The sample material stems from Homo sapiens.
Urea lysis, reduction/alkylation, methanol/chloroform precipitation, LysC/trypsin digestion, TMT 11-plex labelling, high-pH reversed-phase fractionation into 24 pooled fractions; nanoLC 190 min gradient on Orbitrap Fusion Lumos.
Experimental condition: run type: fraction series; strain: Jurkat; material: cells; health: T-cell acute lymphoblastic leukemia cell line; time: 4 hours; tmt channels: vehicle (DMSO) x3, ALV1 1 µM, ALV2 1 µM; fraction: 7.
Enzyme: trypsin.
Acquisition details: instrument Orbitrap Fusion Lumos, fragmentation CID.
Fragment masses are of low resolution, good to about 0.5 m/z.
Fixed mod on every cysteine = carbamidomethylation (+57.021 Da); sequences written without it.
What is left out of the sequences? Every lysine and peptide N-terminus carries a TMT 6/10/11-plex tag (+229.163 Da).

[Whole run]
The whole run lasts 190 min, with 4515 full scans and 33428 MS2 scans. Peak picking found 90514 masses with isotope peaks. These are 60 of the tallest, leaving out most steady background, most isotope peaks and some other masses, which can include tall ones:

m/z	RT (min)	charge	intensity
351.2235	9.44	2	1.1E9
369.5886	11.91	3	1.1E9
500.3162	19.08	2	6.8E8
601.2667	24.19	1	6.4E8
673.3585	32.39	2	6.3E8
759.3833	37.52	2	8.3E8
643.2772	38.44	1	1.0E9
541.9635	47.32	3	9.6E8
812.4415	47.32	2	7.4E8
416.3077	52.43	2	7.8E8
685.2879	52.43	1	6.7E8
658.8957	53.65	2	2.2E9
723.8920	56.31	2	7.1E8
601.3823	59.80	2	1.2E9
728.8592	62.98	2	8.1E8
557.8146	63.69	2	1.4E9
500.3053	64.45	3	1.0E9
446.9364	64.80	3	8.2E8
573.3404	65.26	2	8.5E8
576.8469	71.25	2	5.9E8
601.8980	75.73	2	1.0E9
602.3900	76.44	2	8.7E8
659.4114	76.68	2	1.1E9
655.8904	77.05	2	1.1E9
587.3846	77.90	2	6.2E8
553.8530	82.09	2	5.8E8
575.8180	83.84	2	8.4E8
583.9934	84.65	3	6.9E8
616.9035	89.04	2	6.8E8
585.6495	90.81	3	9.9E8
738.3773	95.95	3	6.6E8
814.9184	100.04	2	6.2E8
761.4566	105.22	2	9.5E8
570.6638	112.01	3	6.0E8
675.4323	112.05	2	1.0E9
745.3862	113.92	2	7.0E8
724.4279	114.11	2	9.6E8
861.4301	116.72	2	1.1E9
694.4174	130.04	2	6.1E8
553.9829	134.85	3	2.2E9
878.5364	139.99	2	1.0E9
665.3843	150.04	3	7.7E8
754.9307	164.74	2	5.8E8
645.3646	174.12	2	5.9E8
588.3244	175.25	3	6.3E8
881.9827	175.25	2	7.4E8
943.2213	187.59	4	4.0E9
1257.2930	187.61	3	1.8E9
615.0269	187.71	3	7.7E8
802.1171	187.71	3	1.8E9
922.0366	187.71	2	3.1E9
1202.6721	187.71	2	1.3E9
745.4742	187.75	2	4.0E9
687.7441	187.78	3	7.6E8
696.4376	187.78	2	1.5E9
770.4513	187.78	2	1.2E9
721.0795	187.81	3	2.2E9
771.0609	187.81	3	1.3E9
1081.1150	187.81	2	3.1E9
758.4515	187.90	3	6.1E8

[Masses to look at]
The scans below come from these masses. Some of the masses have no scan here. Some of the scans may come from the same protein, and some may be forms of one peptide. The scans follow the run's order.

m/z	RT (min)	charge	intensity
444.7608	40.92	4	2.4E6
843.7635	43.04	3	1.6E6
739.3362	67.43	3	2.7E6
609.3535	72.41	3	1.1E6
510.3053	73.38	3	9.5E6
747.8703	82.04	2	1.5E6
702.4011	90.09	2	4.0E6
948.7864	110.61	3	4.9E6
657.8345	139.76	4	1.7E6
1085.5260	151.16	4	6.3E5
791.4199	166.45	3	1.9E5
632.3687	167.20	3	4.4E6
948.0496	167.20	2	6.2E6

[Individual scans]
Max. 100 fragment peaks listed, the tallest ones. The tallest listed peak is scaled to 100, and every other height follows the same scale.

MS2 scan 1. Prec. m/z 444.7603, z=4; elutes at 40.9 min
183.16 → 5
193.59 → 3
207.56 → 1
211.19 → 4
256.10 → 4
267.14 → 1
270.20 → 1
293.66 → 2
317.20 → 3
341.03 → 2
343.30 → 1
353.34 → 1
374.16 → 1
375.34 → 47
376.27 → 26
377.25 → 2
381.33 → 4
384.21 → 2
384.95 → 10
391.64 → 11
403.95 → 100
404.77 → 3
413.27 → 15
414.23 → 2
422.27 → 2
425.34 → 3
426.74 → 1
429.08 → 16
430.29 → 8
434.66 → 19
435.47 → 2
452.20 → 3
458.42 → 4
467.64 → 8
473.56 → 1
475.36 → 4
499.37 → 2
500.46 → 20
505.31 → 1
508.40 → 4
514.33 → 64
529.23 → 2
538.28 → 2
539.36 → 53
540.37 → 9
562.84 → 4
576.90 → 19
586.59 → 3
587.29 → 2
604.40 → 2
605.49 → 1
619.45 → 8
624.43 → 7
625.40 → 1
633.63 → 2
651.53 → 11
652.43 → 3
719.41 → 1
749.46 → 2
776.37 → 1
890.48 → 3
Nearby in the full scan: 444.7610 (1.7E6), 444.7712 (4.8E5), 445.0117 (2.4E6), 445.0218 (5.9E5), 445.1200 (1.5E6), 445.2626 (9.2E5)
Assignments: 317.20 b1, 375.34 y4^2, 381.33 b5^2, 384.95 y7^3, 413.27 b9^3, 499.37 y6-18^2, 508.40 y6^2, 514.33 b7^2, 539.36 y2, 540.37 y2 isotope, 562.84 b8^2, 576.90 y7^2, 619.45 b9^2, 624.43 b4, 625.40 b4 isotope, 633.63 y8^2, 890.48 b6
Peptide: SPPLHEHPLYK (0.99)
Source protein: Large ribosomal subunit protein mL37 (MRPL37, Q9BZE1)

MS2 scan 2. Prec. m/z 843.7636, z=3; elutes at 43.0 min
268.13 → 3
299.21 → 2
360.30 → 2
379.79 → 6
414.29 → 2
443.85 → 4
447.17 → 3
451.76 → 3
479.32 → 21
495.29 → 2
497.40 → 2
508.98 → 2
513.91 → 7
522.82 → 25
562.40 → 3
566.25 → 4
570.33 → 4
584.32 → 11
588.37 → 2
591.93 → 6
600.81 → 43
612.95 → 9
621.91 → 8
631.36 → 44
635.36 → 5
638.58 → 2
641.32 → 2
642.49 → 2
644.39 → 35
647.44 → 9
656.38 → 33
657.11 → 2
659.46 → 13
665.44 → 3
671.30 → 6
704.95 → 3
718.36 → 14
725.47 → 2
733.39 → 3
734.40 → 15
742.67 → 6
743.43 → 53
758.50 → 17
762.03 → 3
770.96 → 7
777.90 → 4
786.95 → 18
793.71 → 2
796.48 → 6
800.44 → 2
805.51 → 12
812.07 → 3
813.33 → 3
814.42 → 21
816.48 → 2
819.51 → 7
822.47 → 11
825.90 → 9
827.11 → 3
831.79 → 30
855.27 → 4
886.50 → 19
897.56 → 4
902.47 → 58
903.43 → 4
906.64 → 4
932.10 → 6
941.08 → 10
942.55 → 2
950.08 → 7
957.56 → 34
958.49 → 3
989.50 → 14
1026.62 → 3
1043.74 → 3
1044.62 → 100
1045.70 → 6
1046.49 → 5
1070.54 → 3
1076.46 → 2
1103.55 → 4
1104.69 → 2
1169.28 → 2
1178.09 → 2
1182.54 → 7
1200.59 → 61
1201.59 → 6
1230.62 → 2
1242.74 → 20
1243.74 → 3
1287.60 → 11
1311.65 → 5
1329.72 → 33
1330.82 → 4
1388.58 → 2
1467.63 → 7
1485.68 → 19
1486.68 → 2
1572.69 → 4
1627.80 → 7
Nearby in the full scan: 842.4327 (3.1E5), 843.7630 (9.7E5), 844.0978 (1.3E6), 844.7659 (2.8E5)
Assignments: 360.30 y3, 414.29 b2, 447.17 y4, 451.76 y9^2, 479.32 b8^2, 522.82 b9^2, 570.33 b4-18, 588.37 b4, 600.81 y13^2, 631.36 y6, 635.36 y14-18^2, 641.32 b5-18, 644.39 y14^2, 656.38 b12-18^2, 659.46 b5, 665.44 b12^2, 704.95 b13-18^2, 718.36 y7, 733.39 b14-18^2, 734.40 y16-18^2, 743.43 y16^2, 758.50 b6, 762.03 b15-18^2, 770.96 b15^2, 777.90 y17-18^2, 786.95 y17^2, 805.51 y8, 814.42 b16^2, 822.47 y18^2, 886.50 b7 or y19^2, 897.56 b18-18^2, 902.47 y9, 903.43 y9 isotope, 906.64 b18^2, 941.08 b19-18^2, 950.08 b19^2, 957.56 b8, 958.49 b8 isotope, 989.50 y10, 1026.62 b9-18, 1044.62 b9, 1045.70 b9 isotope, 1103.55 y12, 1104.69 y12 isotope, 1182.54 y13-18, 1200.59 y13, 1201.59 y13 isotope, 1242.74 b11, 1243.74 b11 isotope, 1287.60 y14, 1329.72 b12, 1330.82 b12 isotope, 1388.58 y15, 1485.68 y16, 1486.68 y16 isotope, 1572.69 y17, 1627.80 b16
Peptide: ALSSAVQASPTSPGGSPSSPSSGQR (0.99)
Source protein: Histone-lysine N-methyltransferase 2A (KMT2A, Q03164)

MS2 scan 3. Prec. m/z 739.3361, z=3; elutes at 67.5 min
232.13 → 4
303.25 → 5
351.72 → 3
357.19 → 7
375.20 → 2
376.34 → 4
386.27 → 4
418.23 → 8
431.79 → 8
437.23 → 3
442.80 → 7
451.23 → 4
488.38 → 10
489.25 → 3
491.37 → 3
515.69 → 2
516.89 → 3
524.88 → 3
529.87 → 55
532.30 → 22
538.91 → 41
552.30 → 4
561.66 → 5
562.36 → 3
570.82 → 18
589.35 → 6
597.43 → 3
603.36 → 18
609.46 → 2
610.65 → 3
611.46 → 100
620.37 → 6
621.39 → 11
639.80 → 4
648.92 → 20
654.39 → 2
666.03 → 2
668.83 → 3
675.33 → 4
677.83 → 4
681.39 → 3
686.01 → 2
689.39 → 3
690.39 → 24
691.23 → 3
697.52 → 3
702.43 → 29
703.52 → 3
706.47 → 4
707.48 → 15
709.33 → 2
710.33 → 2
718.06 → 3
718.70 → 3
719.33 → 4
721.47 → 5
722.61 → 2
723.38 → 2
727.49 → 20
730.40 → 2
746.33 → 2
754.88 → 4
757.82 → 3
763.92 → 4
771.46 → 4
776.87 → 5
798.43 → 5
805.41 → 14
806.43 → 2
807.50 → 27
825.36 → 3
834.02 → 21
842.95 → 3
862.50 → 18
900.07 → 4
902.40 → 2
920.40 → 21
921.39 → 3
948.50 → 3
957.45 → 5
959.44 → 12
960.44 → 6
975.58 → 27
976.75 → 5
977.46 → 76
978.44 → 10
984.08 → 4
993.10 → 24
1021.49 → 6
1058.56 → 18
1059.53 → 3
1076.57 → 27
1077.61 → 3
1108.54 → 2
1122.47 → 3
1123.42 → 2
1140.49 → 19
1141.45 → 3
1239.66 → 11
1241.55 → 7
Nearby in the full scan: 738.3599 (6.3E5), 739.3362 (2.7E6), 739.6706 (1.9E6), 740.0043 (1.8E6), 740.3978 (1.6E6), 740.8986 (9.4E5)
Assignments: 232.13 y2, 303.25 y3, 418.23 y4, 431.79 b5^2, 488.38 b6^2, 532.30 y5, 538.91 b7^2, 570.82 y11^2, 589.35 b3, 603.36 y6, 621.39 y12^2, 648.92 b9^2, 677.83 y13^2, 690.39 y7, 691.23 y7 isotope, 702.43 b4, 703.52 b4 isotope, 757.82 y14^2, 763.92 b11^2, 805.41 y8, 806.43 y8 isotope, 807.50 b12^2, 834.02 b13-18^2, 842.95 b13^2, 862.50 b5, 920.40 y9, 921.39 y9 isotope, 959.44 y10-18, 975.58 b6, 976.75 b6 isotope, 977.46 y10, 978.44 y10 isotope, 993.10 b16^2, 1058.56 b7-18, 1076.57 b7, 1077.61 b7 isotope, 1140.49 y11, 1141.45 y11 isotope, 1239.66 b8, 1241.55 y12
Peptide: QCALCLTYGDDSANDAGR (0.99)
Source protein: Histone-lysine N-methyltransferase 2A (KMT2A, Q03164)

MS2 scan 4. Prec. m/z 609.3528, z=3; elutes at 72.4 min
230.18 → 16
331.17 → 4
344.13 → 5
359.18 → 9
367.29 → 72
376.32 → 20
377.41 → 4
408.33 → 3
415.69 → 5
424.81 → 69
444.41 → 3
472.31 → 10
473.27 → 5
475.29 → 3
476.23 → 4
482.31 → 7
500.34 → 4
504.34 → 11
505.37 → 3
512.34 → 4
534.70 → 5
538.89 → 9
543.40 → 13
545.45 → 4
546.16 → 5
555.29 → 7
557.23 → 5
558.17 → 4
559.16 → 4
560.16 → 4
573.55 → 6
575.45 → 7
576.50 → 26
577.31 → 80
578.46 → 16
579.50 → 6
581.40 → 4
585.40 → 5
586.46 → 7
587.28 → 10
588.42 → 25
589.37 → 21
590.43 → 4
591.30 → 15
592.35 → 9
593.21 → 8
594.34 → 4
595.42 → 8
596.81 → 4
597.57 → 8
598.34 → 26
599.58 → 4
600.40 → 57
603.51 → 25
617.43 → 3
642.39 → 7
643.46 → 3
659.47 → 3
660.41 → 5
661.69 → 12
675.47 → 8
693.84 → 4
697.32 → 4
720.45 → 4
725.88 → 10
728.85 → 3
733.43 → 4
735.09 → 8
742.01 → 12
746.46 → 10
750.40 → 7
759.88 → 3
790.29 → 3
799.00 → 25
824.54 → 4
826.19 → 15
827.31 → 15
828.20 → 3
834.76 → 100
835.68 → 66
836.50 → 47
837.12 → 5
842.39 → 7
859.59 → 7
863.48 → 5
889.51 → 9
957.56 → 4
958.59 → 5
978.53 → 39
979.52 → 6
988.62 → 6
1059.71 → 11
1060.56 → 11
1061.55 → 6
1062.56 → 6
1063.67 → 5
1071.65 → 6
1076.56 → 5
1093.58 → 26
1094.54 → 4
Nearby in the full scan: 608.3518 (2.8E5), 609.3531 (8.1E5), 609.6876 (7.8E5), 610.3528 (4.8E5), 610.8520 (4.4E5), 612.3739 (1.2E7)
Assignments: 344.13 b1, 376.32 y1, 377.41 y1 isotope, 424.81 y3^2, 504.34 b2, 505.37 b2 isotope, 538.89 y5^2, 575.45 a3, 725.88 b8^2, 742.01 y8^2, 750.40 b4, 863.48 b5, 978.53 b6, 979.52 b6 isotope, 1059.71 y5-17, 1093.58 b7, 1094.54 b7 isotope
Peptide: NCVFLDDKK (0.99)
Source protein: Histone-lysine N-methyltransferase 2A (KMT2A, Q03164)

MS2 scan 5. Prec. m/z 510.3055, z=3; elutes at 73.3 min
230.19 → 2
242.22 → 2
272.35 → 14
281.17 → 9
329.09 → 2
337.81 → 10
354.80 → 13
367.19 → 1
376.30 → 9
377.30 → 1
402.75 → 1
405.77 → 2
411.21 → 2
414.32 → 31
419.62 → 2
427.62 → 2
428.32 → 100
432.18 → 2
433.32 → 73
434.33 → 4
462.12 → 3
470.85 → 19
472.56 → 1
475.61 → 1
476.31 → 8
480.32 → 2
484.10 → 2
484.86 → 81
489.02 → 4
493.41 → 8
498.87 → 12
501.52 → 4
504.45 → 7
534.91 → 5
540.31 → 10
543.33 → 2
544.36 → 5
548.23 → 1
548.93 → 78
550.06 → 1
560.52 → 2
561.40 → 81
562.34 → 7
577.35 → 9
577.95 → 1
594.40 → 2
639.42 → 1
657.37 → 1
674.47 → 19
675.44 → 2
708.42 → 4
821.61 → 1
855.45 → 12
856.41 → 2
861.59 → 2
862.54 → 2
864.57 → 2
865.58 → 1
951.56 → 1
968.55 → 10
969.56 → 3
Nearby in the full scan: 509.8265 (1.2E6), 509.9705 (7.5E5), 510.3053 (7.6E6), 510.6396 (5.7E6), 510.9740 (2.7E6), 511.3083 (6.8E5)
Assignments: 281.17 y3^2, 337.81 y4^2, 354.80 b4^2, 376.30 y1, 377.30 y1 isotope, 428.32 b5^2, 433.32 y2, 434.33 y2 isotope, 484.86 b6^2, 504.45 precursor-18^3, 543.33 y3-18, 544.36 y3-17, 548.93 b7^2, 561.40 y3, 562.34 y3 isotope, 577.35 b8^2 or b3-17, 594.40 b3, 674.47 y4, 675.44 y4 isotope, 708.42 b4, 855.45 b5, 856.41 b5 isotope, 968.55 b6, 969.56 b6 isotope
Peptide: HLNNFLQGK (0.99)
Source protein: Histone-lysine N-methyltransferase SETMAR (SETMAR, Q53H47)

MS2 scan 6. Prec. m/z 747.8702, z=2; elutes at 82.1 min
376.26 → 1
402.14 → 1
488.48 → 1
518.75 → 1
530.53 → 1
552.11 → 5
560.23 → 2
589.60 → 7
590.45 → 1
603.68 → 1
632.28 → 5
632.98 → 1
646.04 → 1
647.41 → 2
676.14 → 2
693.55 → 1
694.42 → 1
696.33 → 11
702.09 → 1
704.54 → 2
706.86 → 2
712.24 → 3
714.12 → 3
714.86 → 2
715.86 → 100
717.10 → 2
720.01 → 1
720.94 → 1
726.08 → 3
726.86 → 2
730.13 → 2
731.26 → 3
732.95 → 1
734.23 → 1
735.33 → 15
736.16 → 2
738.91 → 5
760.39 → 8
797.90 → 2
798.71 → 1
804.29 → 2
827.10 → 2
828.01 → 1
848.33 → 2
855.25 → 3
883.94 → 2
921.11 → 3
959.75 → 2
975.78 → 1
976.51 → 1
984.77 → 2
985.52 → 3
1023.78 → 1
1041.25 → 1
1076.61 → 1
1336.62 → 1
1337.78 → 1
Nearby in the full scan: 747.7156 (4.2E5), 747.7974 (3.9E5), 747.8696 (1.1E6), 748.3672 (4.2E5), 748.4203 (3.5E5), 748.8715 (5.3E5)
Assignments: 647.41 y5, 735.33 b5, 736.16 b5 isotope, 738.91 precursor-18^2, 760.39 y6
Peptide: ATSMDLPMPM(+15.99)R (0.65); else ATSMDLPM(+15.99)PMR (0.20)
The doubt is over which residue is modified.
Source protein: Histone-lysine N-methyltransferase 2A (KMT2A, Q03164)

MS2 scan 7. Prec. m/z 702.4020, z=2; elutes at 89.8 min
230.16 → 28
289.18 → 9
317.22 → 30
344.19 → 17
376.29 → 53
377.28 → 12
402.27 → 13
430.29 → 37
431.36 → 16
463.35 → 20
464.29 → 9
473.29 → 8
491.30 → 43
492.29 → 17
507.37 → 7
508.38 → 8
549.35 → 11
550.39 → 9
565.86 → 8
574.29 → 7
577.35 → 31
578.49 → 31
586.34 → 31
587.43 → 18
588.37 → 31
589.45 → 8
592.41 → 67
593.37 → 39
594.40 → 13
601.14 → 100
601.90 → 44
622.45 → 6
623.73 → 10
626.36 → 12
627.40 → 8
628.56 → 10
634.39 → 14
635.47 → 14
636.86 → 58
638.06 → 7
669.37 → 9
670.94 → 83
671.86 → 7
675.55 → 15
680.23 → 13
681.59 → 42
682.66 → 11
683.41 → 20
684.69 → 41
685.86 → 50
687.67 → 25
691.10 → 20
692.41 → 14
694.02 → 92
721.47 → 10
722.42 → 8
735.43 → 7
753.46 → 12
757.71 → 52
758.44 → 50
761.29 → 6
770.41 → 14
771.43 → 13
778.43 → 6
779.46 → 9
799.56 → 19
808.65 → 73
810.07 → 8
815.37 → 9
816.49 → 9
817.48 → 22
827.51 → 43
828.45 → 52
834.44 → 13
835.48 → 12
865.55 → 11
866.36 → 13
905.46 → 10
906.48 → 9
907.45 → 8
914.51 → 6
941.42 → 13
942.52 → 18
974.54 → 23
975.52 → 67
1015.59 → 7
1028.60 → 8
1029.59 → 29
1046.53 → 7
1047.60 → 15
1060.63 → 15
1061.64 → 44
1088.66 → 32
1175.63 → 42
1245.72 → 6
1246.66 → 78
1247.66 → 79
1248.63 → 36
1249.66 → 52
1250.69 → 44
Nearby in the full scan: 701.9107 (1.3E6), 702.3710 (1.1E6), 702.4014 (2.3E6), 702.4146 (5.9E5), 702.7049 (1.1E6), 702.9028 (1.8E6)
Assignments: 289.18 a1, 317.22 b1, 376.29 y1, 377.28 y1 isotope, 402.27 a2, 430.29 b2, 463.35 y2, 549.35 a3, 577.35 b3, 626.36 y3, 634.39 b4, 683.41 y4, 721.47 b5, 753.46 y5-17, 770.41 y5, 778.43 b6, 827.51 y6, 941.42 b7, 974.54 y7, 1028.60 b8
Peptide: SLFGSGYSK (0.90)
Source protein: Kinesin-like protein KIF1B (KIF1B, O60333)

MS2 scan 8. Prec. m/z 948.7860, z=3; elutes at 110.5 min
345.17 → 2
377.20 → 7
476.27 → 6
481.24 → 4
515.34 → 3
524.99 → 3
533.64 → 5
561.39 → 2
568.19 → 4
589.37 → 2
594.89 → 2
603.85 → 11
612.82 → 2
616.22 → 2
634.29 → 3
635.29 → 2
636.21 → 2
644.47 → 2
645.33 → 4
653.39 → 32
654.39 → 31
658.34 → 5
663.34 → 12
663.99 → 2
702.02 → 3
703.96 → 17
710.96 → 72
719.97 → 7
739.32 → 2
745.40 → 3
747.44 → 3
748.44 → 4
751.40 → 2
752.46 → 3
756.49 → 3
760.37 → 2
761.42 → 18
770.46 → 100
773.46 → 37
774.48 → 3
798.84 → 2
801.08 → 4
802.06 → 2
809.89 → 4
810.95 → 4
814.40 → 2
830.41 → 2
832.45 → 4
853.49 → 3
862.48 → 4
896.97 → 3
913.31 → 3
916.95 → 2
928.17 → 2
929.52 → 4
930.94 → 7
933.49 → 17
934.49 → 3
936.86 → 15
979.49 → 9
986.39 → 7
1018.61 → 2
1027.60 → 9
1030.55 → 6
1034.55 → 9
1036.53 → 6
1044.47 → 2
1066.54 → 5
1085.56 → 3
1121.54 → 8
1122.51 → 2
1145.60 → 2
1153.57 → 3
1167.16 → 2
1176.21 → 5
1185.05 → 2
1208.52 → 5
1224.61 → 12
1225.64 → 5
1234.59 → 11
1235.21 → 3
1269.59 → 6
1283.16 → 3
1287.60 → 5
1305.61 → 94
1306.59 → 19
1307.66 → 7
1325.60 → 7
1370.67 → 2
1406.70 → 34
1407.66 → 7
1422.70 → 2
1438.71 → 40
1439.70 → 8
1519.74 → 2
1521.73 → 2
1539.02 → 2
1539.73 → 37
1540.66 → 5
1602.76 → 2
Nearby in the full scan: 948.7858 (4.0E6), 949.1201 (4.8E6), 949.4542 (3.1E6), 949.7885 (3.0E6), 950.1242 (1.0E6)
Assignments: 345.17 b1, 377.20 y3, 476.27 y4, 589.37 y5, 653.39 y12^2, 663.34 b11^2, 703.96 y13^2, 710.96 b12-18^2, 719.97 b12^2, 745.40 b5, 760.37 y14^2, 761.42 b13-18^2, 770.46 b13^2, 773.46 y7, 774.48 y7 isotope, 814.40 b6-18, 832.45 b6, 853.49 b15-18^2, 862.48 b15^2, 933.49 y8, 934.49 y8 isotope, 979.49 b7, 1027.60 b18-18^2, 1034.55 y9, 1036.53 b18^2, 1066.54 b8, 1121.54 y10, 1122.51 y10 isotope, 1153.57 b9, 1185.05 b21^2, 1208.52 y11, 1224.61 b10, 1234.59 b22^2, 1287.60 y12-18, 1305.61 y12, 1306.59 y12 isotope, 1325.60 b11, 1406.70 y13, 1407.66 y13 isotope, 1438.71 b12, 1439.70 b12 isotope, 1519.74 y14, 1521.73 b13-18, 1539.73 b13, 1540.66 b13 isotope
Peptide: DPSESSFSSATLTPSSTCPSLVDSR (0.99)
Source protein: Kinesin-like protein KIF1B (KIF1B, O60333)

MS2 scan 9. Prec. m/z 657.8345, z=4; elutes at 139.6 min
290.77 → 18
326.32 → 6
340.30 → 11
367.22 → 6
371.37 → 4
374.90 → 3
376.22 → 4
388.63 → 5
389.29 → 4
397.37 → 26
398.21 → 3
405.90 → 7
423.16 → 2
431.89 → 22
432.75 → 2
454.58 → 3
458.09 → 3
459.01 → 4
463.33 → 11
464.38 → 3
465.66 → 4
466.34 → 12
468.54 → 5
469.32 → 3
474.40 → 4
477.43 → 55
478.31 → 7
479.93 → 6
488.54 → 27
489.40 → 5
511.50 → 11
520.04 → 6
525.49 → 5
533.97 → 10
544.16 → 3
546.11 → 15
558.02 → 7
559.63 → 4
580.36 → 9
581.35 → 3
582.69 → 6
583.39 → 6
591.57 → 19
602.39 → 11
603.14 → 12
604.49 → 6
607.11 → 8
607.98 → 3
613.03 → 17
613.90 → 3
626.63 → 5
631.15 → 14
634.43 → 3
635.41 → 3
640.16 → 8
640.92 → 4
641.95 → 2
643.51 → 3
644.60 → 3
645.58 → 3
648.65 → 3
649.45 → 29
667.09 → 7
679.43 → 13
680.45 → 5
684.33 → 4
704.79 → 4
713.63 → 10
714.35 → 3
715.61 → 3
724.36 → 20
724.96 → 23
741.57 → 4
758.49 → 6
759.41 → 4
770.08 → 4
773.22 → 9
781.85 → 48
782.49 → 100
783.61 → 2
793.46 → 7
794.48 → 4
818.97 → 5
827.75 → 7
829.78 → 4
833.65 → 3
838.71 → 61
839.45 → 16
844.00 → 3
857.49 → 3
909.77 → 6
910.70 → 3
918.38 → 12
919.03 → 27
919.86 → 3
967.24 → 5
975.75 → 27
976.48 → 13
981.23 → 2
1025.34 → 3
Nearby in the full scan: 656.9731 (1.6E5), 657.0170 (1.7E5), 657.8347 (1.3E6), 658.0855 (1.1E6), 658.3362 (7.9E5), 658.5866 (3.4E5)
Assignments: 290.77 b3^2, 340.30 b4^2, 367.22 b1, 376.22 y1, 397.37 b5^2, 466.34 b2, 477.43 b6^2, 488.54 y6^2, 533.97 b7^2, 546.11 y7^2, 580.36 b3, 581.35 b3 isotope, 591.57 b8^2, 602.39 y8^2, 604.49 y3, 613.03 y13^3, 679.43 b4, 680.45 b4 isotope, 713.63 b10^2, 724.36 y10^2 or y4-17, 741.57 y4, 781.85 y11^2, 793.46 b5, 794.48 b5 isotope, 838.71 y12^2, 918.38 y13^2, 975.75 y14^2 or y6
Peptide: HVNVNCLDDELDSFHDLK (0.99)
Source protein: Coiled-coil domain-containing protein 138 (CCDC138, Q96M89)

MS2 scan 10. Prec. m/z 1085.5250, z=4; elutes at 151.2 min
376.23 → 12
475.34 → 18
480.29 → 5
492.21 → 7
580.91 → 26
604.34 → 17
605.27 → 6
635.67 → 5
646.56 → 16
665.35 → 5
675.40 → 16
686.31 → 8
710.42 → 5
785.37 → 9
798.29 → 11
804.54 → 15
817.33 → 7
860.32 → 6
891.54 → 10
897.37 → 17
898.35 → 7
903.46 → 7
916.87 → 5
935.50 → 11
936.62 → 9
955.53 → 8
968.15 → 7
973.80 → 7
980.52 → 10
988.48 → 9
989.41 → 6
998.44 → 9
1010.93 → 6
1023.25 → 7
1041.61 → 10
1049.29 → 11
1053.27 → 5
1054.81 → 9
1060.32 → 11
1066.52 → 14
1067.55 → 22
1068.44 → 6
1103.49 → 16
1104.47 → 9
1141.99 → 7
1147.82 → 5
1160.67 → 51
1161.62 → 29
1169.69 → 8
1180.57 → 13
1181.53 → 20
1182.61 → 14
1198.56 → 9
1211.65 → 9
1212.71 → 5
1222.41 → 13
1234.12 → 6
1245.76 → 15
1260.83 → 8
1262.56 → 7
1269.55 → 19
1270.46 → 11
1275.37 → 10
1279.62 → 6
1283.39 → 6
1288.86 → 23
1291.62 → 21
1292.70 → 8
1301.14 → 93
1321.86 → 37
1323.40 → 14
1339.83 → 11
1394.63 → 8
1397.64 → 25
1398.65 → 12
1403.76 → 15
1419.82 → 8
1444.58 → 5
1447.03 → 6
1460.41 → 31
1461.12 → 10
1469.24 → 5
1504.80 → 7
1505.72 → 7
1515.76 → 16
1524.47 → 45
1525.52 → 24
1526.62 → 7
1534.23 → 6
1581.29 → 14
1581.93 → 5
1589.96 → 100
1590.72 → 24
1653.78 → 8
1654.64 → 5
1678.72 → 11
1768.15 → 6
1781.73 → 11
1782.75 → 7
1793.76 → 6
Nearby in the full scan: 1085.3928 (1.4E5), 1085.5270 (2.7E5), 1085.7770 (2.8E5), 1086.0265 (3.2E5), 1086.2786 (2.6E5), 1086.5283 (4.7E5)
Assignments: 376.23 y1, 903.46 b7, 1066.52 b17^2, 1321.86 b31^3, 1419.82 b11, 1460.41 y21^2, 1515.76 y22-18^2, 1524.47 y22^2, 1653.78 y24^2
Peptide: SLAAETTEEEEEEEEVPWTQHEFELAQ(+0.98)WAFRK at M+1 (0.30); else SLAAETTEEEEEEEEVPWTQ(+0.98)HEFELAQWAFRK at M+1 (0.05)
Source protein: Kinesin-like protein KIF1B (KIF1B, O60333), if the peptide is right

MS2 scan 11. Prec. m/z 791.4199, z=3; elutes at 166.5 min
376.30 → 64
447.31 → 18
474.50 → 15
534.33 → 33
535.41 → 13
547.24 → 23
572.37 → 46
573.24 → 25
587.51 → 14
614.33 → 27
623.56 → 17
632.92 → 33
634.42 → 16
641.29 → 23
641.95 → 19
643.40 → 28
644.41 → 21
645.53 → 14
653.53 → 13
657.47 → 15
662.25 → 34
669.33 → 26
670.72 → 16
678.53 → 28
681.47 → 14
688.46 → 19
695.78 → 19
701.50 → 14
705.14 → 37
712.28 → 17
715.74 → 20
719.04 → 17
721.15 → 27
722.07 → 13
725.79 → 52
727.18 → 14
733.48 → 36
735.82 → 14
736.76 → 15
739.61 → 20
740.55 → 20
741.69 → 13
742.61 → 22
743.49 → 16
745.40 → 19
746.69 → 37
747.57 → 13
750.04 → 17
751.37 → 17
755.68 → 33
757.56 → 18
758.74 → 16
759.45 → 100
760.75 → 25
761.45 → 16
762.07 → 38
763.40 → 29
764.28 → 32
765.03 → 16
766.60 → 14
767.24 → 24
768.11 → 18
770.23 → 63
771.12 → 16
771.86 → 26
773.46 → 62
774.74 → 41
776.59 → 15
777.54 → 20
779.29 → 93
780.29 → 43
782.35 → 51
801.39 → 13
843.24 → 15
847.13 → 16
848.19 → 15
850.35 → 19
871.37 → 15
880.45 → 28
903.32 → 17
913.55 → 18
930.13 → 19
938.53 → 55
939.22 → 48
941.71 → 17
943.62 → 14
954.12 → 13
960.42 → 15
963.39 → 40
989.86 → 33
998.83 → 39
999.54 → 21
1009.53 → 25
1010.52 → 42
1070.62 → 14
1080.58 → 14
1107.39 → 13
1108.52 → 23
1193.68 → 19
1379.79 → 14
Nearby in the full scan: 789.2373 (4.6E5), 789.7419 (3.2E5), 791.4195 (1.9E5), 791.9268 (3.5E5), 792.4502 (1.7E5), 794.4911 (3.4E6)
Assignments: 376.30 y1, 547.24 y3, 614.33 b4, 632.92 b10^2, 701.50 b5, 733.48 y5, 880.45 y6, 913.55 b15^2, 998.83 b17^2, 1080.58 b8, 1108.52 y8, 1193.68 b9, 1379.79 b11
Peptide: LAVTSYTDIADLM(+15.99)DAGNK (0.90)
Source protein: Kinesin-like protein KIF1B (KIF1B, O60333)

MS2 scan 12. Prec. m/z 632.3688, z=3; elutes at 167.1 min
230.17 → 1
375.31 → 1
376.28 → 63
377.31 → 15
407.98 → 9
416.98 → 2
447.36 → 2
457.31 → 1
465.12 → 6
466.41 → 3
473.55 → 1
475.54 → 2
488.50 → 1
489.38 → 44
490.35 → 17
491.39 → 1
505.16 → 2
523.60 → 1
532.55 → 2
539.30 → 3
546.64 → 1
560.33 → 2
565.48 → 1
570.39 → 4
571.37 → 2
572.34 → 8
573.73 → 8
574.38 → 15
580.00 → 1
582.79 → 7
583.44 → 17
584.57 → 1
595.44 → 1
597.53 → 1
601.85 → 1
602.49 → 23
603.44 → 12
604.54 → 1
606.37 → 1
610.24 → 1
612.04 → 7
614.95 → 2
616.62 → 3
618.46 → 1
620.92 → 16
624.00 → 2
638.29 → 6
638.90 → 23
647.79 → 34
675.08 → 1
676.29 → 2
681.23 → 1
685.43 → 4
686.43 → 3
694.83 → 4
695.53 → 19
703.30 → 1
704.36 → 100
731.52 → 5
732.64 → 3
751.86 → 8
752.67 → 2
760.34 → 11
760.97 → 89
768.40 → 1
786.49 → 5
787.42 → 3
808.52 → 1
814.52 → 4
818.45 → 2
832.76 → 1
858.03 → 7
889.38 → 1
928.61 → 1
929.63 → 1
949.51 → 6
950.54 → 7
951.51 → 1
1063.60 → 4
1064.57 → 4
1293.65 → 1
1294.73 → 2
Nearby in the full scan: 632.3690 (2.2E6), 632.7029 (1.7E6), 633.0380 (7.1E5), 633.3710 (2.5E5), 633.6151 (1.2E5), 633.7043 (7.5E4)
Assignments: 376.28 y1, 377.31 y1 isotope, 466.41 b6-18^2, 489.38 y2, 490.35 y2 isotope, 570.39 b3, 582.79 b8^2, 602.49 y3, 603.44 y3 isotope, 638.29 b9-18^2, 647.79 b9^2, 685.43 b4, 704.36 b10^2, 731.52 y4, 751.86 b11-18^2 or b11-17^2, 760.34 b11^2, 786.49 b5, 814.52 y5-18, 949.51 b6, 1063.60 b7
Peptide: NLLDTYNTELLK (0.99)
Source protein: Histone-lysine N-methyltransferase 2A (KMT2A, Q03164)

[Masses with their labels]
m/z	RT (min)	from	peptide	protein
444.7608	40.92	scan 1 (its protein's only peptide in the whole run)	SPPLHEHPLYK	MRPL37 (rests on one peptide)
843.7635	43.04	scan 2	ALSSAVQASPTSPGGSPSSPSSGQR	KMT2A
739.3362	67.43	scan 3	QCALCLTYGDDSANDAGR	KMT2A
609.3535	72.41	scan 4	NCVFLDDKK	KMT2A
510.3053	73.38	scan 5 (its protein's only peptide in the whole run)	HLNNFLQGK	SETMAR (rests on one peptide)
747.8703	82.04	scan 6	ATSMDLPMPM(+15.99)R (site uncertain)	KMT2A
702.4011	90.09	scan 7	SLFGSGYSK	KIF1B
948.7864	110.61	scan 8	DPSESSFSSATLTPSSTCPSLVDSR	KIF1B
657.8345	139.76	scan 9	HVNVNCLDDELDSFHDLK	CCDC138
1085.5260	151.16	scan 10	SLAAETTEEEEEEEEVPWTQHEFELAQ(+0.98)WAFRK at M+1 (only a guess)	KIF1B, if the peptide is right
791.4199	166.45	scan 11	LAVTSYTDIADLM(+15.99)DAGNK	KIF1B
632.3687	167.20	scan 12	NLLDTYNTELLK	KMT2A
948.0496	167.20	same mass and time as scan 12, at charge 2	NLLDTYNTELLK	KMT2A

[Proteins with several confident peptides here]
- Scans 2, 3, 4, 6 and 12: 5 peptides of Histone-lysine N-methyltransferase 2A (KMT2A, Q03164). These scans cover residues 1872-1889, 1963-1971, 2819-2830, 3500-3524 and 3809-3819 of its 3969 residues.
- Scans 7, 8 and 11: 3 peptides of Kinesin-like protein KIF1B (KIF1B, O60333). These scans cover residues 184-201, 1423-1431 and 1618-1642 of its 1816 residues. Scan 10 may belong here too.